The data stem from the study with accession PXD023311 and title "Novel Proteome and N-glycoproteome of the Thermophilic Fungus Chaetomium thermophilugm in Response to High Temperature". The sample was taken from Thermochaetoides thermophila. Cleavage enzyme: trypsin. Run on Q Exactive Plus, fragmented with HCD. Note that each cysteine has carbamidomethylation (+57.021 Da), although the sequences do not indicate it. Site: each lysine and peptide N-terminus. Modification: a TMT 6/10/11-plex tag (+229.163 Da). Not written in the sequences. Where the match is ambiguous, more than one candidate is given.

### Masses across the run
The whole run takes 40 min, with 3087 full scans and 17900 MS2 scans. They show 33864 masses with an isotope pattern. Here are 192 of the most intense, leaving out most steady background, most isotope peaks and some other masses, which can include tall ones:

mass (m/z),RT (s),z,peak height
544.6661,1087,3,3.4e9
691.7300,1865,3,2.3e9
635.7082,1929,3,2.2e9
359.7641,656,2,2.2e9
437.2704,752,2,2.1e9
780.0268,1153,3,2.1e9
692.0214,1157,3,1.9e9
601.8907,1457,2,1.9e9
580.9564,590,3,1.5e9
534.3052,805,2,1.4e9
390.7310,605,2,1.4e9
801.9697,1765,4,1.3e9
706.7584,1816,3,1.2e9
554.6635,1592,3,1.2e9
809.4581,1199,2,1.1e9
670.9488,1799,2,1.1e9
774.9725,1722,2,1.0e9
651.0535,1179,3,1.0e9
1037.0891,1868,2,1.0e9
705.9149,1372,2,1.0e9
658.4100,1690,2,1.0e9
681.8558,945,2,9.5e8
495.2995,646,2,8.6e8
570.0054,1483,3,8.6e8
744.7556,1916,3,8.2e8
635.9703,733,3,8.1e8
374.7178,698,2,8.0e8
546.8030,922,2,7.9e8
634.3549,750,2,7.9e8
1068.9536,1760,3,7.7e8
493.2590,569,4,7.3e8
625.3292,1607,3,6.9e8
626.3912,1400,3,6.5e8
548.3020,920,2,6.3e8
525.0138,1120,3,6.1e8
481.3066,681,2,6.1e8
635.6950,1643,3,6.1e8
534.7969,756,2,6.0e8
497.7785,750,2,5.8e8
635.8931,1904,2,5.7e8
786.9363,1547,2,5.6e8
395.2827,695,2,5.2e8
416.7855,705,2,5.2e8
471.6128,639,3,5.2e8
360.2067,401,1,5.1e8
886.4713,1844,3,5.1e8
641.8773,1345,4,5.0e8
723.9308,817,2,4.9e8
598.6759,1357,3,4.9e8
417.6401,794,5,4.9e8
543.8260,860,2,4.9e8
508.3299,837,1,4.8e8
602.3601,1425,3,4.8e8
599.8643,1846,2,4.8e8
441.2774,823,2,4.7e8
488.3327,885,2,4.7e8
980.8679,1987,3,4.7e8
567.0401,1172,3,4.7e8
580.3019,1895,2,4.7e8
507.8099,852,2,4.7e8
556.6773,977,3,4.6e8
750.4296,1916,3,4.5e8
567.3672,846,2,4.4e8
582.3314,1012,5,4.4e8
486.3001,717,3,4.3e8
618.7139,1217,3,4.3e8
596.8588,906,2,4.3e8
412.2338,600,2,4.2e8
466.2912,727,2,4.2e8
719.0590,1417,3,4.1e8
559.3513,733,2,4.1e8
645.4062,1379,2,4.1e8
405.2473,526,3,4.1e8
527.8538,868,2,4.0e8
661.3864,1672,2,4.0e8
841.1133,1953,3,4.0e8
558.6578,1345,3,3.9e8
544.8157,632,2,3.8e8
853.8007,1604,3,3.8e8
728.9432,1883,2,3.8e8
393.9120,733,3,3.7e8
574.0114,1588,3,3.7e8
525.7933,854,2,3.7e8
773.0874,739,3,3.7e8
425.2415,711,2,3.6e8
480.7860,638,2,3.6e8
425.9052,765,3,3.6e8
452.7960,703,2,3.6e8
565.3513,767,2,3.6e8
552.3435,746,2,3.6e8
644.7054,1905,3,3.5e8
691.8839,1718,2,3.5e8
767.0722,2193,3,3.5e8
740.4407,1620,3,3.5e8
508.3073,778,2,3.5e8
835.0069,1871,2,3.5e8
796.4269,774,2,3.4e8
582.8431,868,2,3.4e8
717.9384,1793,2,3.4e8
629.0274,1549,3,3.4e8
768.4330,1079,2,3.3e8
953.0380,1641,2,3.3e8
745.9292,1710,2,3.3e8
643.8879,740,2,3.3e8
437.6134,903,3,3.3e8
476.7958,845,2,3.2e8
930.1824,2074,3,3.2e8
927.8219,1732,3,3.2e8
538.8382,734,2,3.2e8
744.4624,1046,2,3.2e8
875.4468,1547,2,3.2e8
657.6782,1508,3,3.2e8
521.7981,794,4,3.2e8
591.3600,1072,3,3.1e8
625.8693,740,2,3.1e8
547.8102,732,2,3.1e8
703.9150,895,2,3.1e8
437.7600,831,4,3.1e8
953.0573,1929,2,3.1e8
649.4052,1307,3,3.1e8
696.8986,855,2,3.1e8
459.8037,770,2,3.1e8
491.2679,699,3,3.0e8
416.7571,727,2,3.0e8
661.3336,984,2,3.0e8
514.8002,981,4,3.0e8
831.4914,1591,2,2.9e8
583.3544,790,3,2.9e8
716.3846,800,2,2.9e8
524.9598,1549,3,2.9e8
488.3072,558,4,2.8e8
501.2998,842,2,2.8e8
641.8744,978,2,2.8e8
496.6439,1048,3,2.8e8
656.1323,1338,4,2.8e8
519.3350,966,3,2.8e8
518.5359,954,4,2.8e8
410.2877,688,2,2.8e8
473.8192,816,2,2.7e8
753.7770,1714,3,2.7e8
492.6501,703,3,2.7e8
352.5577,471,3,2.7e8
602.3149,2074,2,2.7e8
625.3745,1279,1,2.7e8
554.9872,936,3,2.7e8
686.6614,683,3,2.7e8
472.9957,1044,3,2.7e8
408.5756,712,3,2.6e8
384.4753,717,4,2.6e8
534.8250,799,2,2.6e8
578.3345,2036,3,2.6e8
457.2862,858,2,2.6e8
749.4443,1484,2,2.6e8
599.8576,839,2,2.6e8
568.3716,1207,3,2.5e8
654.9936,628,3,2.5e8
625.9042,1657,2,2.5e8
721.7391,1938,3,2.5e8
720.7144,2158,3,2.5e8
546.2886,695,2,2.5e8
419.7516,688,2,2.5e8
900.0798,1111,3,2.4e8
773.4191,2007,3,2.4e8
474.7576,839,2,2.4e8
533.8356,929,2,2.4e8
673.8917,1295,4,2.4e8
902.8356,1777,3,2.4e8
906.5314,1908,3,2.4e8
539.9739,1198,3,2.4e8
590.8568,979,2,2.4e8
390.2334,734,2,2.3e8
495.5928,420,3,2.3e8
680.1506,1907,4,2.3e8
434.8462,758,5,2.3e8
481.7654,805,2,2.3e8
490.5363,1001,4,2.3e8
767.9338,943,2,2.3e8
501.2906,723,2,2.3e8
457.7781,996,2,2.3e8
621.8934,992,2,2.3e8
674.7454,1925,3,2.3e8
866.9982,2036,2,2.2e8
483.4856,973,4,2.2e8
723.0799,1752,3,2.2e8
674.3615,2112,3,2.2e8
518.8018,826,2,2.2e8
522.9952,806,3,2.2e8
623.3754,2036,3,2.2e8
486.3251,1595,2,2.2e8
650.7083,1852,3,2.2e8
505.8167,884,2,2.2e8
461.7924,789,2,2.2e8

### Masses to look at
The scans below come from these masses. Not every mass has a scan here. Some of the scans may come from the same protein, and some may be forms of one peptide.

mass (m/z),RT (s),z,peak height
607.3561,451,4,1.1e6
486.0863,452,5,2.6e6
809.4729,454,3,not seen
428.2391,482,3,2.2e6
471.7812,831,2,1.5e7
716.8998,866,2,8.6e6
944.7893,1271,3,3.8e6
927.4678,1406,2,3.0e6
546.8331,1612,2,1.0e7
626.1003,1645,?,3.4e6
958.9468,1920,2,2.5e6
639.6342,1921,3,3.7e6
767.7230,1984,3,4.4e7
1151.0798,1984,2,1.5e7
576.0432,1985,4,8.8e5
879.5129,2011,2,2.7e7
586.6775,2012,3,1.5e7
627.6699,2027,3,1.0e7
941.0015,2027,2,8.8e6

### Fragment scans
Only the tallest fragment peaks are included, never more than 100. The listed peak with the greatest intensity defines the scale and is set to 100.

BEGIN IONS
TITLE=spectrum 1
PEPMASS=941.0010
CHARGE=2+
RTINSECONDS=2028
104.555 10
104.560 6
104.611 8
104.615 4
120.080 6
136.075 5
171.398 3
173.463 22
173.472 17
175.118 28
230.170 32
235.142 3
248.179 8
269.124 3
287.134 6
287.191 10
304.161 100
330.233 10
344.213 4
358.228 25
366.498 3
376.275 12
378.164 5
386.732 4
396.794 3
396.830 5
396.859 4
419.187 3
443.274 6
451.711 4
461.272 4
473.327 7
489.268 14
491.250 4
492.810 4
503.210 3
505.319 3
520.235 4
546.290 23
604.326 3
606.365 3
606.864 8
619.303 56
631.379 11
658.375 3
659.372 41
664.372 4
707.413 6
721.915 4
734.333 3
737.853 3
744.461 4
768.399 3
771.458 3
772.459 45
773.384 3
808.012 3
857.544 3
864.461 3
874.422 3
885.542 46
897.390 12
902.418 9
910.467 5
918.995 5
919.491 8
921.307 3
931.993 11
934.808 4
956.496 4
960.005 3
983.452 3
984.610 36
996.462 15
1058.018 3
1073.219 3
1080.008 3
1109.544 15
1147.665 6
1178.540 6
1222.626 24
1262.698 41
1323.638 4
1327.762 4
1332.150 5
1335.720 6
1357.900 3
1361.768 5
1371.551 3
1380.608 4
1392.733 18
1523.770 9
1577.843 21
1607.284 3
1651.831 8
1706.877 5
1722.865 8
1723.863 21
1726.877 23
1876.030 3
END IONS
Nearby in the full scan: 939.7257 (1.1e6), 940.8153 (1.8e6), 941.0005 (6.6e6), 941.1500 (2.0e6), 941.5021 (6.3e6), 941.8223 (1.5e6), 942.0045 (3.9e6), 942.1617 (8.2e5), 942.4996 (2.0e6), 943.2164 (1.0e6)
Explained peaks: 175.118 (y1); 304.161 (y2); 419.187 (y3); 520.235 (y4); 619.303 (y5); 734.333 (y6); 897.390 (y7); 996.462 (y8); 1109.544 (y9); 1222.626 (y10); 1335.720 (y11); 1392.733 (y12); 1523.770 (y13); 287.191 (b1); 358.228 (b2); 489.268 (b3); 546.290 (b4); 659.372 (b5); 772.459 (b6); 885.542 (b7); 984.610 (b8); 1147.665 (b9); 1262.698 (b10); 1361.768 (b11); 1577.843 (b13); 1706.877 (b14); 287.134 (y2-17); 503.210 (y4-17); 330.233 (a2); 461.272 (a3); 631.379 (a5); 744.461 (a6); 857.544 (a7); 931.993 (p-18(2+)); 378.164 (int. VYD); 491.250 (int. LVYD); 136.075 (Y immonium); 230.170 (cleaved tag)
Possible peptides:
1. GAMGILLVYDVTDER - very strong, 99%

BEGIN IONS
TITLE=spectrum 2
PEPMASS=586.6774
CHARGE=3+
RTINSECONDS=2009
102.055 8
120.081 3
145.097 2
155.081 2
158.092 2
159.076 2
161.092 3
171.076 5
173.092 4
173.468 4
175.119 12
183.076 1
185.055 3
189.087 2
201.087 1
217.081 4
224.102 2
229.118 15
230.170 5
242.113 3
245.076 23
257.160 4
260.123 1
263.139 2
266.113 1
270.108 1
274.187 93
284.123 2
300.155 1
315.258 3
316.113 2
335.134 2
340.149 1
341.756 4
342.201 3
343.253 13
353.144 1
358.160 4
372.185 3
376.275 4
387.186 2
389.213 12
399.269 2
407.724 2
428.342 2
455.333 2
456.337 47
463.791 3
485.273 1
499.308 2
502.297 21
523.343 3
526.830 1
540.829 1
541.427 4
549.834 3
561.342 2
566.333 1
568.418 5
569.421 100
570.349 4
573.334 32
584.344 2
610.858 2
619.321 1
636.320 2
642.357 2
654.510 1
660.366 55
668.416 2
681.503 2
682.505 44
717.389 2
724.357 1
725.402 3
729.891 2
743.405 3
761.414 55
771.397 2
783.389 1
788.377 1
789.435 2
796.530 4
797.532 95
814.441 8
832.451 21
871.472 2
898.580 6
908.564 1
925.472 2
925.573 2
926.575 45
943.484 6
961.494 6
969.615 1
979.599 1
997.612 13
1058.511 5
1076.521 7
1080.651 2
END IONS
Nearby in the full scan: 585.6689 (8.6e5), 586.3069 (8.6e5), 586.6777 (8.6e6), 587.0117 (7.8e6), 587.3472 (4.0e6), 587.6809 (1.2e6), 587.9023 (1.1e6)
Explained peaks: 175.119 (y1); 274.187 (y2); 389.213 (y3); 502.297 (y4); 573.334 (y5); 660.366 (y6); 761.414 (y7); 832.451 (y8); 961.494 (y9); 1076.521 (y10); 343.253 (b1); 456.337 (b2); 569.421 (b3); 682.505 (b4); 797.532 (b5); 926.575 (b6); 997.612 (b7); 158.092 (y1-17); 257.160 (y2-17); 372.185 (y3-17); 485.273 (y4-17); 642.357 (y6-18); 743.405 (y7-18); 814.441 (y8-18); 407.724 (y8-18(2+)); 943.484 (y9-18); 1058.511 (y10-18); 908.564 (b6-18); 979.599 (b7-18); 1080.651 (b8-18); 315.258 (a1); 428.342 (a2); 541.427 (a3); 654.510 (a4); 898.580 (a6); 969.615 (a7); 145.097 (int. AT-28); 155.081 (int. AT-18); 159.076 (int. SA); 161.092 (int. TS-28); 171.076 (int. TS-18); 173.092 (int. AT); 183.076 (int. EA-18); 189.087 (int. TS); 201.087 (int. EA); 217.081 (int. DE-28); 229.118 (int. LD); 242.113 (int. ATS-18); 245.076 (int. DE); 260.123 (int. ATS); 300.155 (int. AID); 316.113 (int. DEA); 340.149 (int. LDE-18); 342.201 (int. ILD); 358.160 (int. LDE); 387.186 (int. SAID); 102.055 (E immonium); 230.170 (cleaved tag)
Possible peptides:
1. ILILDEATSAIDVR - very strong, 99%

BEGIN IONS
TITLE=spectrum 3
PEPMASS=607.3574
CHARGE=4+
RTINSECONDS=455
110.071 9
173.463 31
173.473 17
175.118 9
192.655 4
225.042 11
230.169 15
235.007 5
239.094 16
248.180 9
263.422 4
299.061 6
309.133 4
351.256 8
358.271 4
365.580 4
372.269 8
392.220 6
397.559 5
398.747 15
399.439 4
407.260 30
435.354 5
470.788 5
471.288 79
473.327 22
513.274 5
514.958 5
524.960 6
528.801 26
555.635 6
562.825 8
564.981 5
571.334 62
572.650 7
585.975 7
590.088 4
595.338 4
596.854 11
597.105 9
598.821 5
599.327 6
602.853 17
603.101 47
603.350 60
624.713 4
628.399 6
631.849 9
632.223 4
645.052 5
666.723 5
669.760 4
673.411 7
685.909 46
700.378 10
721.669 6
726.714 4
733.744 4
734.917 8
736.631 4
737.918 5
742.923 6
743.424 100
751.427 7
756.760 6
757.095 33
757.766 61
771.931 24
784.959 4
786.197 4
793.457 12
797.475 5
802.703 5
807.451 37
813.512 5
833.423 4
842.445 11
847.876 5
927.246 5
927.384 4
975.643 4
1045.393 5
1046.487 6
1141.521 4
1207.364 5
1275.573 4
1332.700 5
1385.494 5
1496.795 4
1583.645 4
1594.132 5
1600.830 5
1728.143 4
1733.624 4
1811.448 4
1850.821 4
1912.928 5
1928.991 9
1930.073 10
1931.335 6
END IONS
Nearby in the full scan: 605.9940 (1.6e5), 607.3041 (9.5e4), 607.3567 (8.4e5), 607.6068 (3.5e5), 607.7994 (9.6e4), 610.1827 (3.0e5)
Explained peaks: 175.118 (y1); 813.512 (y5); 407.260 (y5(2+)); 471.288 (y7(2+)); 528.801 (y8(2+)); 842.445 (y15(2+)); 372.269 (b2(2+)); 628.399 (b8(2+)); 685.909 (b9(2+)); 743.424 (b10(2+)); 771.931 (b11(2+)); 514.958 (b11(3+)); 807.451 (b12(2+)); 398.747 (y5-17(2+)); 734.917 (b10-17(2+)); 602.853 (p-18(4+)); 603.101 (p-17(4+)); 230.169 (cleaved tag); 603.350 (p-17(4+) iso1)
Possible peptides:
1. KRPASSAVDDGAPPSKR - very strong, 99%

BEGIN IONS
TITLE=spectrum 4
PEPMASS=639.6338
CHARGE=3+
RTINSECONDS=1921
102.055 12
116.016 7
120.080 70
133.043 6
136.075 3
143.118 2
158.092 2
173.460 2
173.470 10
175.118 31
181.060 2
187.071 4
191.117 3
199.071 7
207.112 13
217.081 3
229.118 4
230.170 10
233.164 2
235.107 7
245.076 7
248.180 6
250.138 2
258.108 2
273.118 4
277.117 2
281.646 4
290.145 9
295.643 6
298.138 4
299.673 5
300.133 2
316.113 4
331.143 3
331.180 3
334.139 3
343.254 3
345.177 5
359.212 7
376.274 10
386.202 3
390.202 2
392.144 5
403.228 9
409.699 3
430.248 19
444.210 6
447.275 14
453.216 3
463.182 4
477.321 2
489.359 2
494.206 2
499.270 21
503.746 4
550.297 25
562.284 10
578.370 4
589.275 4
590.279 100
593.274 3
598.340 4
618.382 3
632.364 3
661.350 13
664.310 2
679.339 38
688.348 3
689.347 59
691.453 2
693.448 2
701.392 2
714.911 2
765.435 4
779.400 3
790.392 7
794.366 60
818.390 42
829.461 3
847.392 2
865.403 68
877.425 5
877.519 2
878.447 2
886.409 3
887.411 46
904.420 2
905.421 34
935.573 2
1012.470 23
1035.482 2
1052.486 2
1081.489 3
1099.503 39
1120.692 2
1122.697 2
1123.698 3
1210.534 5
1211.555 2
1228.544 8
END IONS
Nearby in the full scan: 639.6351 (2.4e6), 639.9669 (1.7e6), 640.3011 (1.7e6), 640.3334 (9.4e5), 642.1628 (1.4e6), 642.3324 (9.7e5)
Explained peaks: 175.118 (y1); 290.145 (y2); 403.228 (y3); 550.297 (y4); 679.339 (y5); 794.366 (y6); 865.403 (y7); 1012.470 (y8); 1099.503 (y9); 1228.544 (y10); 664.310 (y11(2+)); 359.212 (b1); 430.248 (b2); 590.279 (b3); 689.347 (b4); 818.390 (b5); 905.421 (b6); 1052.486 (b7); 158.092 (y1-17); 273.118 (y2-17); 386.202 (y3-17); 847.392 (y7-18); 1081.489 (y9-18); 1210.534 (y10-18); 887.411 (b6-18); 562.284 (a3); 661.350 (a4); 790.392 (a5); 877.425 (a6); 187.071 (int. AD); 199.071 (int. ES-18); 207.112 (int. SF-28); 217.081 (int. ES); 229.118 (int. VE); 235.107 (int. SF); 245.076 (int. DE); 277.117 (int. EF); 316.113 (int. ADE); 331.143 (int. ACV); 334.139 (int. FAD); 390.202 (int. EFI); 392.144 (int. DEF); 463.182 (int. FADE); 102.055 (E immonium); 120.080 (F immonium); 133.043 (C(cam) immonium); 230.170 (cleaved tag)
Possible peptides:
1. EACVESFADEFIDR - very strong, 99%

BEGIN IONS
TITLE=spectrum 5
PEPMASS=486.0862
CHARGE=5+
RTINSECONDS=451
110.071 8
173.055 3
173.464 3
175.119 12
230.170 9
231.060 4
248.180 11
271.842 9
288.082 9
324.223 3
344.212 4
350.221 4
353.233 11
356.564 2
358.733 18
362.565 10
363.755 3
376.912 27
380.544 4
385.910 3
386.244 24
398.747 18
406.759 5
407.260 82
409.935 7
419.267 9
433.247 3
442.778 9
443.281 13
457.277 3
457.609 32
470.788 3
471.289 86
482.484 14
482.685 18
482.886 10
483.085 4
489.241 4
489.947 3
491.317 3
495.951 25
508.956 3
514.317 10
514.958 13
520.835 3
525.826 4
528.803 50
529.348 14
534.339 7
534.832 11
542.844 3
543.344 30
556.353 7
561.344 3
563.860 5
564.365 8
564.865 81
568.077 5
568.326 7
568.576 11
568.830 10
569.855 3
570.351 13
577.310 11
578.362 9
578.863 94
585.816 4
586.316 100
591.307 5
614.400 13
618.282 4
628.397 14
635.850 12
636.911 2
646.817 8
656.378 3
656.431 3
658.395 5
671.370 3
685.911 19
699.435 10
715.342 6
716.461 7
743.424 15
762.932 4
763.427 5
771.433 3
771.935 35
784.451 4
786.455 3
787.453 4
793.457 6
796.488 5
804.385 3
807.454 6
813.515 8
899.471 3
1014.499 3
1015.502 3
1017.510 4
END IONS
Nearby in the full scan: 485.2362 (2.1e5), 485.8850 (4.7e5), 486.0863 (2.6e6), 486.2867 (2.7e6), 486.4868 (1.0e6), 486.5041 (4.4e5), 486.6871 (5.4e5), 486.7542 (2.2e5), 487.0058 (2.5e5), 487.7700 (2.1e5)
Same neutral mass as scan 3, at another charge and at about the same time. Recurring here: scan 3's b11(2+), b11(3+), b12(2+), y1, y5, y5(2+), y7(2+) and y8(2+).
Explained peaks: 175.119 (y1); 716.461 (y4); 358.733 (y4(2+)); 813.515 (y5); 407.260 (y5(2+)); 271.842 (y5(3+)); 442.778 (y6(2+)); 471.289 (y7(2+)); 528.803 (y8(2+)); 586.316 (y9(2+)); 635.850 (y10(2+)); 671.370 (y11(2+)); 543.344 (b6(2+)); 362.565 (b6(3+)); 578.863 (b7(2+)); 386.244 (b7(3+)); 628.397 (b8(2+)); 419.267 (b8(3+)); 685.911 (b9(2+)); 457.609 (b9(3+)); 743.424 (b10(2+)); 495.951 (b10(3+)); 771.935 (b11(2+)); 514.958 (b11(3+)); 807.454 (b12(2+)); 699.435 (y4-17); 350.221 (y4-17(2+)); 796.488 (y5-17); 398.747 (y5-17(2+)); 577.310 (y9-18(2+)); 363.755 (b2-17(2+)); 491.317 (b5-17(2+)); 534.339 (b6-18(2+)); 534.832 (b6-17(2+)); 569.855 (b7-18(2+)); 570.351 (b7-17(2+)); 762.932 (b11-18(2+)); 763.427 (b11-17(2+)); 482.484 (p-18(5+)); 482.685 (p-17(5+)); 173.055 (int. DG); 231.060 (int. DD); 288.082 (int. DDG); 230.170 (cleaved tag); 482.886 (p-17(5+) iso1); 483.085 (p-17(5+) iso2)
Possible peptides:
1. KRPASSAVDDGAPPSKR - very strong, 99%

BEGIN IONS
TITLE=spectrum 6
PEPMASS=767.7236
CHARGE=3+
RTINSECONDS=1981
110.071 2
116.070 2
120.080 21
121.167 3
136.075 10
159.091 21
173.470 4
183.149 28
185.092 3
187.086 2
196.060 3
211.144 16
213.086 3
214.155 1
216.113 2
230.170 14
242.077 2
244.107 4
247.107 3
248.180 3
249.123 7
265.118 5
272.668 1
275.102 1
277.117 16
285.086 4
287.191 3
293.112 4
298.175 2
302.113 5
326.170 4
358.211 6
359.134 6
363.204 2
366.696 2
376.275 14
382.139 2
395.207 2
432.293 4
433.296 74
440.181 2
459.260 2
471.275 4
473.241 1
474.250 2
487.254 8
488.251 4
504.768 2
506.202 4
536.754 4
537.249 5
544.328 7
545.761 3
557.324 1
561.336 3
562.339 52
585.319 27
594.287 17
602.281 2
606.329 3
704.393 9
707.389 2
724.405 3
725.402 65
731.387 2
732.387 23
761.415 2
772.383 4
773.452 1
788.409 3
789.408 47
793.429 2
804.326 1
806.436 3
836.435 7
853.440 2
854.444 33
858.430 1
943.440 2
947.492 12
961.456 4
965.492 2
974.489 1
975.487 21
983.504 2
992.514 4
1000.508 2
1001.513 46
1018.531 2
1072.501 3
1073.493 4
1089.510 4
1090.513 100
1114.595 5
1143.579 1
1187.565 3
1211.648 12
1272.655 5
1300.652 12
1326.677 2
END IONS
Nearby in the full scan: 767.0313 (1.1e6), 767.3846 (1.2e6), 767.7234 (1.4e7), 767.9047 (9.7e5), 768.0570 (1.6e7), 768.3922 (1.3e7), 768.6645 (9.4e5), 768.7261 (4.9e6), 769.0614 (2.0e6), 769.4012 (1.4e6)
Explained peaks: 376.275 (y1); 433.296 (y2); 562.339 (y3); 725.402 (y4); 363.204 (y4(2+)); 854.444 (y5); 1001.513 (y6); 1114.595 (y7); 1211.648 (y8); 606.329 (y8(2+)); 1326.677 (y9); 287.191 (b1); 471.275 (b3); 585.319 (b4); 732.387 (b5); 789.408 (b6); 975.487 (b7); 1090.513 (b8); 1187.565 (b9); 1300.652 (b10); 544.328 (y3-18); 272.668 (y3-18(2+)); 707.389 (y4-18); 836.435 (y5-18); 983.504 (y6-18); 772.383 (b6-17); 1072.501 (b8-18); 1073.493 (b8-17); 557.324 (a4); 704.393 (a5); 761.415 (a6); 947.492 (a7); 1272.655 (a10); 183.149 (int. PI-28); 185.092 (int. PS); 211.144 (int. PI); 213.086 (int. DP); 216.113 (int. GW-28); 244.107 (int. GW); 249.123 (int. FE-28); 265.118 (int. EY-28); 275.102 (int. EY-18); 277.117 (int. FE); 293.112 (int. EY); 302.113 (int. WD); 326.170 (int. DPI); 358.211 (int. PIF); 359.134 (int. GWD); 440.181 (int. FEY); 473.241 (int. DPIF); 487.254 (int. PIFE); 506.202 (int. FGWD); 120.080 (F immonium); 136.075 (Y immonium); 159.091 (W immonium); 230.170 (cleaved tag)
Possible peptides:
1. GPSNFGWDPIFEYEGK - very strong, 99%

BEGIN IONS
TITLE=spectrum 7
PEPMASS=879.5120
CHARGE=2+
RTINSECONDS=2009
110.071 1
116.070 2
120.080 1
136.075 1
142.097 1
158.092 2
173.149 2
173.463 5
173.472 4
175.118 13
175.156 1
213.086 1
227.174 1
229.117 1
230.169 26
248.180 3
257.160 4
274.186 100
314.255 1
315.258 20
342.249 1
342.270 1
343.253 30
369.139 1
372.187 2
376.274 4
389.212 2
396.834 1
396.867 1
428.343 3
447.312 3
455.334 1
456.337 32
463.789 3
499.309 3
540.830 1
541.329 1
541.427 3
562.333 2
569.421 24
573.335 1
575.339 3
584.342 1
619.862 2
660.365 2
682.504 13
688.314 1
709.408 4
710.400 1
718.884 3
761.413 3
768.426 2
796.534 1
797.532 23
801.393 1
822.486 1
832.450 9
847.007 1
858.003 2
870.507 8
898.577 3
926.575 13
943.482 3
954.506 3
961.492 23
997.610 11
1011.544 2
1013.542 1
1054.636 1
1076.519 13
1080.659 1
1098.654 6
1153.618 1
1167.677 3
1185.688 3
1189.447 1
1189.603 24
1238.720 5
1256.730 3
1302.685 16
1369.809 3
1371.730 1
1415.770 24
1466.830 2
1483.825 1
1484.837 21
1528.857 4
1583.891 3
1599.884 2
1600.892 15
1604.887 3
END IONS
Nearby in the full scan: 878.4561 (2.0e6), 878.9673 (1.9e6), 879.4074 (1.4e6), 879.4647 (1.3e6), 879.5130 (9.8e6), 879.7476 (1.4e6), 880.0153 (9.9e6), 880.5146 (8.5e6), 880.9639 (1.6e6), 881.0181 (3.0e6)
Same neutral mass as scan 2, at another charge and at about the same time. The peaks in common include scan 2's y2, y3, y5, y6, y7, y8, y9 and y10.
Explained peaks: 175.118 (y1); 274.186 (y2); 389.212 (y3); 573.335 (y5); 660.365 (y6); 761.413 (y7); 832.450 (y8); 961.492 (y9); 1076.519 (y10); 1189.603 (y11); 1302.685 (y12); 1415.770 (y13); 343.253 (b1); 456.337 (b2); 569.421 (b3); 682.504 (b4); 797.532 (b5); 926.575 (b6); 997.610 (b7); 1098.654 (b8); 1185.688 (b9); 1256.730 (b10); 1369.809 (b11); 1484.837 (b12); 1583.891 (b13); 158.092 (y1-17); 257.160 (y2-17); 372.187 (y3-17); 943.482 (y9-18); 1167.677 (b9-18); 1238.720 (b10-18); 1466.830 (b12-18); 315.258 (a1); 428.343 (a2); 541.427 (a3); 898.577 (a6); 870.507 (p-18(2+)); 227.174 (int. LI); 229.117 (int. LD); 230.169 (cleaved tag)
Possible peptides:
1. ILILDEATSAIDVR - very strong, 99%

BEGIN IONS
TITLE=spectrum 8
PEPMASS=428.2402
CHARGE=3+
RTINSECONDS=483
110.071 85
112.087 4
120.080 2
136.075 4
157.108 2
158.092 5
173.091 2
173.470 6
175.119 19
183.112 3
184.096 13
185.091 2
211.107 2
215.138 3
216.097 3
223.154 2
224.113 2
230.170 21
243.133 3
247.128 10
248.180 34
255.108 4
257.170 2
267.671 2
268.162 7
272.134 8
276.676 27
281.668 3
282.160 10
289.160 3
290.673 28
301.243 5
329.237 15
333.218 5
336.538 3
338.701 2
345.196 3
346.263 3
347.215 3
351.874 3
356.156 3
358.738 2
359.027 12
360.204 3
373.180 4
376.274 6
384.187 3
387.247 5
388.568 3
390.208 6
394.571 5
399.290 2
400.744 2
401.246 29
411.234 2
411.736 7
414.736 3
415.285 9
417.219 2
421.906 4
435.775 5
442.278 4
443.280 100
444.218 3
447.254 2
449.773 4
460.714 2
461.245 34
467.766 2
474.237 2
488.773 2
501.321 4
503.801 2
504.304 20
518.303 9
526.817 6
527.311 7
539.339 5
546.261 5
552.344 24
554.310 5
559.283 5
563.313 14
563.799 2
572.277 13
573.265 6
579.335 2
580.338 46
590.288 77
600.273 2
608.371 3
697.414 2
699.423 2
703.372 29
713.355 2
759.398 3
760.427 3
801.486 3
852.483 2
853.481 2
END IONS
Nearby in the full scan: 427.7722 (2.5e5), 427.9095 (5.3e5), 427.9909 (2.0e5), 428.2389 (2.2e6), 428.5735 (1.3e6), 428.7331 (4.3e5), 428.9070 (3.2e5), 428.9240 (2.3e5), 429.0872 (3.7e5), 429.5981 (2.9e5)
Explained peaks: 175.119 (y1); 289.160 (y2); 390.208 (y3); 461.245 (y4); 590.288 (y5); 703.372 (y6); 329.237 (b1); 443.280 (b2); 580.338 (b3); 290.673 (b3(2+)); 347.215 (b4(2+)); 411.736 (b5(2+)); 447.254 (b6(2+)); 157.108 (y1-18); 158.092 (y1-17); 272.134 (y2-17); 373.180 (y3-17); 444.218 (y4-17); 572.277 (y5-18); 573.265 (y5-17); 563.313 (b3-17); 281.668 (b3-18(2+)); 282.160 (b3-17(2+)); 338.701 (b4-17(2+)); 488.773 (b7-18(2+)); 301.243 (a1); 415.285 (a2); 552.344 (a3); 173.091 (int. AT); 215.138 (int. LE-28); 216.097 (int. TN); 243.133 (int. LE); 110.071 (H immonium); 112.087 (R-17 immonium); 230.170 (cleaved tag)
Possible peptides:
1. VNHLEATNR - very strong, 99%

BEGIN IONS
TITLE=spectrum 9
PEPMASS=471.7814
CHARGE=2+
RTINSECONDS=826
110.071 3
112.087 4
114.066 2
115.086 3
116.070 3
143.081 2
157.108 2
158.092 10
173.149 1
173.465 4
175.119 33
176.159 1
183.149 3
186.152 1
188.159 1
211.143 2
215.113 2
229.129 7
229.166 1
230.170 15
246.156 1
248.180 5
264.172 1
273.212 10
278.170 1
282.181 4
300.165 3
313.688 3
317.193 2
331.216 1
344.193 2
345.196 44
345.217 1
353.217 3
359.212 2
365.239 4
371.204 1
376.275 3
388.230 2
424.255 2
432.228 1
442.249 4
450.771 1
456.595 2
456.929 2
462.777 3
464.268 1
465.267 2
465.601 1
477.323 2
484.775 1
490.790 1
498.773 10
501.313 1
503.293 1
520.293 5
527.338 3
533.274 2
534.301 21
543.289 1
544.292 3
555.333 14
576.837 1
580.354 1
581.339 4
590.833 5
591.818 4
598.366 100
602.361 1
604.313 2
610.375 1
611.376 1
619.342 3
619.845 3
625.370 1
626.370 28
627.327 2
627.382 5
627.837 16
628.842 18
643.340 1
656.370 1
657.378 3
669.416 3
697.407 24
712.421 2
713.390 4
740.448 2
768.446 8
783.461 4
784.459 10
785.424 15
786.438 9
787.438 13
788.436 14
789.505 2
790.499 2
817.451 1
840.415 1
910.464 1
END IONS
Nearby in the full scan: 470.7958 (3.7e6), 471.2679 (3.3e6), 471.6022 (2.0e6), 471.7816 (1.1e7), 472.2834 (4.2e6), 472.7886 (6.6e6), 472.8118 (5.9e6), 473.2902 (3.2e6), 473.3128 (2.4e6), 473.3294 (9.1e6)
Explained peaks: 175.119 (y1); 246.156 (y2); 317.193 (y3); 388.230 (y4); 501.313 (y5); 598.366 (y6); 345.196 (b1); 442.249 (b2); 555.333 (b3); 626.370 (b4); 697.407 (b5); 768.446 (b6); 157.108 (y1-18); 158.092 (y1-17); 229.129 (y2-17); 300.165 (y3-17); 371.204 (y4-17); 581.339 (y6-17); 527.338 (a3); 669.416 (a5); 740.448 (a6); 462.777 (p-18(2+)); 115.086 (int. AA-28); 143.081 (int. AA); 183.149 (int. PL-28); 211.143 (int. PL); 282.181 (int. PLA); 353.217 (int. PLAA); 424.255 (int. PLAAA); 112.087 (R-17 immonium); 230.170 (cleaved tag)
Possible peptides:
1. DPLAAAR - very strong, 99%

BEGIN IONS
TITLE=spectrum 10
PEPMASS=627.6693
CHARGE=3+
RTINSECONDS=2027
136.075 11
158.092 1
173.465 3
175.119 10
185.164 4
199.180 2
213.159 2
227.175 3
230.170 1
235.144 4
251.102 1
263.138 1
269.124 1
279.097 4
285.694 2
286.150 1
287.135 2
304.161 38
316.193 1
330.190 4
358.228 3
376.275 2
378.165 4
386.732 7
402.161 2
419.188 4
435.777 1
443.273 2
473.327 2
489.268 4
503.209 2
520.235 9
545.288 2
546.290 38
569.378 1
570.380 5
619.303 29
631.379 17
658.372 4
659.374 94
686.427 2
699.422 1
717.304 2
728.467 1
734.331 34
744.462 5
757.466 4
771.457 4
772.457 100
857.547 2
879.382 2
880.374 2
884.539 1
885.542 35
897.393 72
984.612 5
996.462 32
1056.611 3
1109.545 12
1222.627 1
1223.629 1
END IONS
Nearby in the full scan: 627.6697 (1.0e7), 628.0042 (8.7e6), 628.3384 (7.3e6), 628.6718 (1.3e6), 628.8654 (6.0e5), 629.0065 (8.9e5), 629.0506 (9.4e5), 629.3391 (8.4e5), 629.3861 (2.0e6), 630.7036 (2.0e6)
The same neutral mass as scan 1, at another charge and at about the same time. The peaks in common include that scan's y3, y4, y5, y6, y7, y8, y9 and y10.
Explained peaks: 175.119 (y1); 304.161 (y2); 419.188 (y3); 520.235 (y4); 619.303 (y5); 734.331 (y6); 897.393 (y7); 996.462 (y8); 1109.545 (y9); 1222.627 (y10); 358.228 (b2); 489.268 (b3); 546.290 (b4); 659.374 (b5); 772.457 (b6); 885.542 (b7); 984.612 (b8); 158.092 (y1-17); 286.150 (y2-18); 287.135 (y2-17); 402.161 (y3-17); 503.209 (y4-17); 717.304 (y6-17); 879.382 (y7-18); 880.374 (y7-17); 631.379 (a5); 744.462 (a6); 857.547 (a7); 185.164 (int. LV-28); 199.180 (int. IL-28); 213.159 (int. LV); 227.175 (int. IL); 235.144 (int. VY-28); 251.102 (int. YD-28); 263.138 (int. VY); 279.097 (int. YD); 378.165 (int. VYD); 136.075 (Y immonium); 230.170 (cleaved tag); 1223.629 (y10 iso1)
Possible peptides:
1. GAMGILLVYDVTDER - very strong, 99%

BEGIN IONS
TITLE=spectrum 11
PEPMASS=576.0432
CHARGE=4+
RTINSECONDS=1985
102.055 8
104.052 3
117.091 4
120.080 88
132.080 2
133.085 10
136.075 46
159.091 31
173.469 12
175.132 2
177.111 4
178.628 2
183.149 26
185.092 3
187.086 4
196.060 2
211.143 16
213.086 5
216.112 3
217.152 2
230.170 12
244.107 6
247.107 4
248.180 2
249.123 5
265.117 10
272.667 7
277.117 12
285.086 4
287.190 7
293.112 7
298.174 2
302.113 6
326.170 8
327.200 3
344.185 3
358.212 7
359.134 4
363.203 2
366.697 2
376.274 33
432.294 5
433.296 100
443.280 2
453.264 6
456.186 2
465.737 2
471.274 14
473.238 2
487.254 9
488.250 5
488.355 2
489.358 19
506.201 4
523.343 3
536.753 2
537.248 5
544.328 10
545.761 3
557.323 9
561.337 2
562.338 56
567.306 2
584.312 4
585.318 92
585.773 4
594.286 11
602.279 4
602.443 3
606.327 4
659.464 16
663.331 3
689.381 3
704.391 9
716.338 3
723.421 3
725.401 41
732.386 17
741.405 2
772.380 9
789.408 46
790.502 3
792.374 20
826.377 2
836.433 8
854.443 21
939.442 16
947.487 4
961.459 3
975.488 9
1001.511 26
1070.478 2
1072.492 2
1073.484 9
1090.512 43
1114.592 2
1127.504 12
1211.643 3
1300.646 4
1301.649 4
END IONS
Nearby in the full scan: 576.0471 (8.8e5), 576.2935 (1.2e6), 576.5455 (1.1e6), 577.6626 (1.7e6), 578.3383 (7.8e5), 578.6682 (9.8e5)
Same neutral mass as scan 6, at another charge and at about the same time. Shared peaks include scan 6's y3, y4, y4(2+), y5, y6, y7, y8 and y8(2+).
Explained peaks: 376.274 (y1); 433.296 (y2); 217.152 (y2(2+)); 562.338 (y3); 725.401 (y4); 363.203 (y4(2+)); 854.443 (y5); 1001.511 (y6); 1114.592 (y7); 1211.643 (y8); 606.327 (y8(2+)); 287.190 (b1); 471.274 (b3); 585.318 (b4); 732.386 (b5); 789.408 (b6); 975.488 (b7); 1090.512 (b8); 1300.646 (b10); 544.328 (y3-18); 272.667 (y3-18(2+)); 836.433 (y5-18); 453.264 (b3-18); 567.306 (b4-18); 772.380 (b6-17); 1072.492 (b8-18); 1073.484 (b8-17); 443.280 (a3); 557.323 (a4); 704.391 (a5); 947.487 (a7); 183.149 (int. PI-28); 185.092 (int. PS); 211.143 (int. PI); 213.086 (int. DP); 216.112 (int. GW-28); 244.107 (int. GW); 249.123 (int. FE-28); 265.117 (int. EY-28); 277.117 (int. FE); 293.112 (int. EY); 302.113 (int. WD); 326.170 (int. DPI); 358.212 (int. PIF); 359.134 (int. GWD); 456.186 (int. GWDP); 473.238 (int. DPIF); 487.254 (int. PIFE); 506.201 (int. FGWD); 102.055 (E immonium); 120.080 (F immonium); 136.075 (Y immonium); 159.091 (W immonium); 230.170 (cleaved tag); 1301.649 (b10 iso1)
Possible peptides:
1. GPSNFGWDPIFEYEGK - very strong, 99%
Probably co-isolated: NTMSEFMGLIK, 3+, precursor 576.99. Ions: 489.358 (y2); 602.443 (y3); 659.464 (y4); 663.331 (b4); 790.502 (y5); 792.374 (b5); 939.442 (b6); 1070.478 (b7); 1127.504 (b8)

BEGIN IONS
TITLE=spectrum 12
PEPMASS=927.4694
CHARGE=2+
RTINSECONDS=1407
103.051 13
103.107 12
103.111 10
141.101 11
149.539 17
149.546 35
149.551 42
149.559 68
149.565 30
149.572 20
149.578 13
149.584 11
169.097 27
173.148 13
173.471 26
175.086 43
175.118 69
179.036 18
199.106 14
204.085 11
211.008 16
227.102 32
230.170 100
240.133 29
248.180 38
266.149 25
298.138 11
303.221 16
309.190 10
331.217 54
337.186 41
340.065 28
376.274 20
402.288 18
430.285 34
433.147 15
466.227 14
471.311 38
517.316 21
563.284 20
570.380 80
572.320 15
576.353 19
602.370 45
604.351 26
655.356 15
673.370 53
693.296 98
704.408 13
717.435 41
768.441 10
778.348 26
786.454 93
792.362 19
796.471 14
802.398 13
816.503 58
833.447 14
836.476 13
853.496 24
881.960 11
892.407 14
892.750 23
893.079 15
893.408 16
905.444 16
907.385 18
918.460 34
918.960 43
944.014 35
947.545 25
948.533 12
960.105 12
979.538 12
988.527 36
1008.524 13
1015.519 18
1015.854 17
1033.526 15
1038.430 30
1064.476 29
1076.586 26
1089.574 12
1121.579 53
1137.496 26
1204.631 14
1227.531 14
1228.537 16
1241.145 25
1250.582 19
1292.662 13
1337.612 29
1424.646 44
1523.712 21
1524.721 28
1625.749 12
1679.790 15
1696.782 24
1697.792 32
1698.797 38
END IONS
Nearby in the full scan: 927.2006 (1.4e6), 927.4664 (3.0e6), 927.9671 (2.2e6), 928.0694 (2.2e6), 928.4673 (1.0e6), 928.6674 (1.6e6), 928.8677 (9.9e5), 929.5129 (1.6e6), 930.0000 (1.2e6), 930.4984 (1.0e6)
Explained peaks: 175.118 (y1); 778.348 (y6); 907.385 (y7); 1038.430 (y8); 1137.496 (y9); 1250.582 (y10); 1337.612 (y11); 1424.646 (y12); 1523.712 (y13); 331.217 (b1); 430.285 (b2); 517.316 (b3); 604.351 (b4); 717.435 (b5); 816.503 (b6); 947.545 (b7); 1076.586 (b8); 1204.631 (b9); 433.147 (y3-17); 303.221 (a1); 402.288 (a2); 576.353 (a4); 918.460 (p-18(2+)); 918.960 (p-17(2+)); 230.170 (cleaved tag); 1524.721 (y13 iso1)
Possible peptides:
1. TVSSLVMEQSICDR - very strong, 99%

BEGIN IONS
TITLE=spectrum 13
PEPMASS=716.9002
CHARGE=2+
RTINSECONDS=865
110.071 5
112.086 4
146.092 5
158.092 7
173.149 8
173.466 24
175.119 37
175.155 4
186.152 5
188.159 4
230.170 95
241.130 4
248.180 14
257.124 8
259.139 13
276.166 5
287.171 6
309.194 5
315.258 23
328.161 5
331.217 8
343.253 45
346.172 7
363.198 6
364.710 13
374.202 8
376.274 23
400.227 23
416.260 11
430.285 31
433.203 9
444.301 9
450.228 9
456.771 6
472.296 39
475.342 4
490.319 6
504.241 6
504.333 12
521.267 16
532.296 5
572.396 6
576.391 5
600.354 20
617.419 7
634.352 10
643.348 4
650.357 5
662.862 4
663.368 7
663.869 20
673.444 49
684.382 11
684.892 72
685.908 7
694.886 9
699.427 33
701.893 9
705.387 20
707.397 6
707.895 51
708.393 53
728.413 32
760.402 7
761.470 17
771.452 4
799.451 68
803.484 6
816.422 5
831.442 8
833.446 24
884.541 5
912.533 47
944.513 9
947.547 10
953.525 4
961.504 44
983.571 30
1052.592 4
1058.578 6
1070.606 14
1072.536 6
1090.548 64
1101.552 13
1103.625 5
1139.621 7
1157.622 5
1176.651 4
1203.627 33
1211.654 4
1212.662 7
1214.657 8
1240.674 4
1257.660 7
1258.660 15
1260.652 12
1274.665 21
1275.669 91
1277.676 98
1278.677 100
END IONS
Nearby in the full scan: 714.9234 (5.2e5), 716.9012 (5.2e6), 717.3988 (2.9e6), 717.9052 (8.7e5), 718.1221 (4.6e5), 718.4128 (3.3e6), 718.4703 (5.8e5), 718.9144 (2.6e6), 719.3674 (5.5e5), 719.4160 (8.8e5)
Explained peaks: 175.119 (y1); 276.166 (y2); 363.198 (y3); 450.228 (y4); 521.267 (y5); 634.352 (y6); 705.387 (y7); 833.446 (y8); 961.504 (y9); 1090.548 (y10); 343.253 (b1); 472.296 (b2); 600.354 (b3); 728.413 (b4); 799.451 (b5); 912.533 (b6); 983.571 (b7); 1070.606 (b8); 158.092 (y1-17); 259.139 (y2-17); 346.172 (y3-17); 433.203 (y4-17); 504.241 (y5-17); 816.422 (y8-17); 1072.536 (y10-18); 1052.592 (b8-18); 1139.621 (b9-18); 1240.674 (b10-18); 315.258 (a1); 444.301 (a2); 771.452 (a5); 884.541 (a6); 707.895 (p-18(2+)); 708.393 (p-17(2+)); 257.124 (int. QQ); 328.161 (int. QQA); 112.086 (R-17 immonium); 230.170 (cleaved tag)
Possible peptides:
1. LEQQAIASSTR - very strong, 99%
Probably co-isolated: TNSVEAINK, 2+, precursor 717.42. Ions: 376.274 (y1); 490.319 (y2); 760.402 (b5); 803.484 (y5); 831.442 (b6); 1103.625 (y8)

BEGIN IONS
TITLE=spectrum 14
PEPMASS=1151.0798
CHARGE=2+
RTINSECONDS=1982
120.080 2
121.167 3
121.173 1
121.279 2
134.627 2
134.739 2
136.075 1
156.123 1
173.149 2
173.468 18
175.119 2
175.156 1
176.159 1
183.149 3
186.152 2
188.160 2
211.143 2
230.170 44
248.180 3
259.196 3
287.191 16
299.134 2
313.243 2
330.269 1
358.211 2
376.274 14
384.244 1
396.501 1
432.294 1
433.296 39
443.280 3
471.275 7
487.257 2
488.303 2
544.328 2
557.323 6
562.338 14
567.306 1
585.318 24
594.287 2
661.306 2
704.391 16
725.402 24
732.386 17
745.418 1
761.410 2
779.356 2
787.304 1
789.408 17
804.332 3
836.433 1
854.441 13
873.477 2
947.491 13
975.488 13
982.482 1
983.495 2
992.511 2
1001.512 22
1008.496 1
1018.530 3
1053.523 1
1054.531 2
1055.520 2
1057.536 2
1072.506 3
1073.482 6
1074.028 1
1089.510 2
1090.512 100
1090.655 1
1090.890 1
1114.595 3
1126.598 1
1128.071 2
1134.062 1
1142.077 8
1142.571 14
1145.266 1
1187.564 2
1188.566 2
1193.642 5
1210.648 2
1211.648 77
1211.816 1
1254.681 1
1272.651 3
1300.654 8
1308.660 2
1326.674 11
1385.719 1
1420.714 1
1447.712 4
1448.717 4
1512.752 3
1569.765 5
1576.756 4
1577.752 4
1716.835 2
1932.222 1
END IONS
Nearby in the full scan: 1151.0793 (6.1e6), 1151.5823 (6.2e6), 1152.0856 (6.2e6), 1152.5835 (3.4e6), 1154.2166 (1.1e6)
Same neutral mass as scan 11, in a different charge state and at about the same time. The peaks in common include scan 11's y1, y2, y3, y4, y5, y6, y7 and y8.
Explained peaks: 376.274 (y1); 433.296 (y2); 562.338 (y3); 725.402 (y4); 854.441 (y5); 1001.512 (y6); 1114.595 (y7); 1211.648 (y8); 1326.674 (y9); 1512.752 (y10); 1569.765 (y11); 1716.835 (y12); 287.191 (b1); 384.244 (b2); 471.275 (b3); 585.318 (b4); 732.386 (b5); 789.408 (b6); 975.488 (b7); 1090.512 (b8); 1187.564 (b9); 1300.654 (b10); 1447.712 (b11); 1576.756 (b12); 544.328 (y3-18); 836.433 (y5-18); 983.495 (y6-18); 1193.642 (y8-18); 1308.660 (y9-18); 567.306 (b4-18); 1072.506 (b8-18); 1073.482 (b8-17); 259.196 (a1); 443.280 (a3); 557.323 (a4); 704.391 (a5); 761.410 (a6); 947.491 (a7); 1272.651 (a10); 1142.077 (p-18(2+)); 1142.571 (p-17(2+)); 183.149 (int. PI-28); 211.143 (int. PI); 299.134 (int. PSN); 358.211 (int. PIF); 487.257 (int. PIFE); 779.356 (int. PIFEYE); 120.080 (F immonium); 136.075 (Y immonium); 230.170 (cleaved tag); 1188.566 (b9 iso1); 1448.717 (b11 iso1); 1577.752 (b12 iso1)
Possible peptides:
1. GPSNFGWDPIFEYEGK - very strong, 99%

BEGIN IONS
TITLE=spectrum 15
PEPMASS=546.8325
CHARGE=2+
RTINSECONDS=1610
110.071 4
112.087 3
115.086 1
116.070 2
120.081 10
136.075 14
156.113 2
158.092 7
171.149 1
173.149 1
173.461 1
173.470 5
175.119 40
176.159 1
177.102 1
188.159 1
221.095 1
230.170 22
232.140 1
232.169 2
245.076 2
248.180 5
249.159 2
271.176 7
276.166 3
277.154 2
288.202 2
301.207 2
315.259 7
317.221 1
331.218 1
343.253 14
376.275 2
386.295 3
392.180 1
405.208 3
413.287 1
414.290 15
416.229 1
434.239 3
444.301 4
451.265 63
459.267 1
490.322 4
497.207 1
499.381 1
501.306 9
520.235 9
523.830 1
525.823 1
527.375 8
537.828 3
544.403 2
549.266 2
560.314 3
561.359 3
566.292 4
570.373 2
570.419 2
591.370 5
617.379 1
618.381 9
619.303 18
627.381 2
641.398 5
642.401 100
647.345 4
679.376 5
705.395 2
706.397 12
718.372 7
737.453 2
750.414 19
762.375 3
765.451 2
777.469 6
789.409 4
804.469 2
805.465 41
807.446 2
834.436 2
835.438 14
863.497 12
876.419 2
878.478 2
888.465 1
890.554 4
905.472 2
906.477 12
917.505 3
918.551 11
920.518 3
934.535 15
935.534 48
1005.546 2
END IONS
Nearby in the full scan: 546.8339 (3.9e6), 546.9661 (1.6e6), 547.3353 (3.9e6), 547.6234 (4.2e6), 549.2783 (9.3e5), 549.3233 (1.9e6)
Explained peaks: 175.119 (y1); 288.202 (y2); 451.265 (y3); 566.292 (y4); 679.376 (y5); 750.414 (y6); 343.253 (b1); 414.290 (b2); 527.375 (b3); 642.401 (b4); 805.465 (b5); 918.551 (b6); 158.092 (y1-17); 271.176 (y2-17); 434.239 (y3-17); 549.266 (y4-17); 315.259 (a1); 386.295 (a2); 499.381 (a3); 777.469 (a5); 890.554 (a6); 537.828 (p-18(2+)); 249.159 (int. YL-28); 277.154 (int. YL); 392.180 (int. LDY); 112.087 (R-17 immonium); 136.075 (Y immonium); 230.170 (cleaved tag)
Possible peptides:
1. LALDYLR - very strong, 99%

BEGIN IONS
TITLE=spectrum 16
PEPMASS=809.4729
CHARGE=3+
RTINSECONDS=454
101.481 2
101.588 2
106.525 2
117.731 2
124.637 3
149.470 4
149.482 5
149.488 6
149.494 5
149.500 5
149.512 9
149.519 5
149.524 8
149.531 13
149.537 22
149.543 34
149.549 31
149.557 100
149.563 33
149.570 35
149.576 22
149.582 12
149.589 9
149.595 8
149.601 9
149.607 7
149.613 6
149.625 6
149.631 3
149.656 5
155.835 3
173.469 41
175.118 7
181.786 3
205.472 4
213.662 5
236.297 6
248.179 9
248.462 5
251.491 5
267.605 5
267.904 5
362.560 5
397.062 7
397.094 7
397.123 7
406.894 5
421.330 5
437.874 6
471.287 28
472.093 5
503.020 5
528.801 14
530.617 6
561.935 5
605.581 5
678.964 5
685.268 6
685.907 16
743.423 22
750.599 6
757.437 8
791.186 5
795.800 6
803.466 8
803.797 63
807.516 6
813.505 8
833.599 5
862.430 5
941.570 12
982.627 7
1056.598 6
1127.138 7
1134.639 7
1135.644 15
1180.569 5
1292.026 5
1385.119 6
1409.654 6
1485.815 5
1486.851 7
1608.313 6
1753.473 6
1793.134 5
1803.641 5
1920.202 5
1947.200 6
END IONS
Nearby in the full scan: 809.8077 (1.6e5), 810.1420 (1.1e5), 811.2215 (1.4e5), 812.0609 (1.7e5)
Same neutral mass as scan 5, in a different charge state and at about the same time. Recurring here: that scan's b9(2+), b10(2+), y1, y5, y7(2+) and y8(2+).
Explained peaks: 175.118 (y1); 813.505 (y5); 941.570 (y7); 471.287 (y7(2+)); 1056.598 (y8); 528.801 (y8(2+)); 685.907 (b9(2+)); 1485.815 (b10); 743.423 (b10(2+)); 803.466 (p-18(3+)); 803.797 (p-17(3+))
Possible peptides:
1. KRPASSAVDDGAPPSKR - strong, 90%

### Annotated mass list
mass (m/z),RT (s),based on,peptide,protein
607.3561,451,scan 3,KRPASSAVDDGAPPSKR,E3 ubiquitin protein ligase (G0S619)
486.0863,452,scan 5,KRPASSAVDDGAPPSKR,E3 ubiquitin protein ligase (G0S619)
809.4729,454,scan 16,KRPASSAVDDGAPPSKR,E3 ubiquitin protein ligase (G0S619)
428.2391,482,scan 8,VNHLEATNR,E3 ubiquitin protein ligase (G0S619)
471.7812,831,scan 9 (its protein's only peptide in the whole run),DPLAAAR,Coupling of ubiquitin conjugation to ER degradation protein 1 (G0S5I3) (rests on one peptide)
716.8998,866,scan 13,LEQQAIASSTR,E3 ubiquitin protein ligase (G0S619)
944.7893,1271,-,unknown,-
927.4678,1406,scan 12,TVSSLVMEQSICDR,Uncharacterized protein (G0SCM9)
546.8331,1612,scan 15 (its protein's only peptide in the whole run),LALDYLR,Peptidase S54 rhomboid domain-containing protein (G0SEY6) (rests on one peptide)
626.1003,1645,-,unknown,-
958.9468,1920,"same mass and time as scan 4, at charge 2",EACVESFADEFIDR,Uncharacterized protein (G0SCM9)
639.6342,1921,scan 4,EACVESFADEFIDR,Uncharacterized protein (G0SCM9)
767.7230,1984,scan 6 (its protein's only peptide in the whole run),GPSNFGWDPIFEYEGK,Inosine triphosphate pyrophosphatase (G0S7G4) (rests on one peptide)
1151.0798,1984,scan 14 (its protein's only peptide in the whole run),GPSNFGWDPIFEYEGK,Inosine triphosphate pyrophosphatase (G0S7G4) (rests on one peptide)
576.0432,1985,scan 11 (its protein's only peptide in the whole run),GPSNFGWDPIFEYEGK,Inosine triphosphate pyrophosphatase (G0S7G4) (rests on one peptide)
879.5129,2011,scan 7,ILILDEATSAIDVR,Uncharacterized protein (G0SCM9)
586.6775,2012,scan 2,ILILDEATSAIDVR,Uncharacterized protein (G0SCM9)
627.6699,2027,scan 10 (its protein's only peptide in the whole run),GAMGILLVYDVTDER,GTP-binding protein (G0S584) (rests on one peptide)
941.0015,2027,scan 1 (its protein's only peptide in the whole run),GAMGILLVYDVTDER,GTP-binding protein (G0S584) (rests on one peptide)

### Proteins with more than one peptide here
- Scans 2, 4, 7 and 12: 3 peptides of Uncharacterized protein (CTHT_0057800, G0SCM9, Chaetomium thermophilum). These scans cover residues 564-577, 613-626 and 952-965 of its 1323 residues.
- Scans 3, 5, 8, 13 and 16: 3 peptides of E3 ubiquitin protein ligase (CTHT_0025710, G0S619, Chaetomium thermophilum). These scans cover residues 5-21, 219-229 and 317-325 of its 701 residues.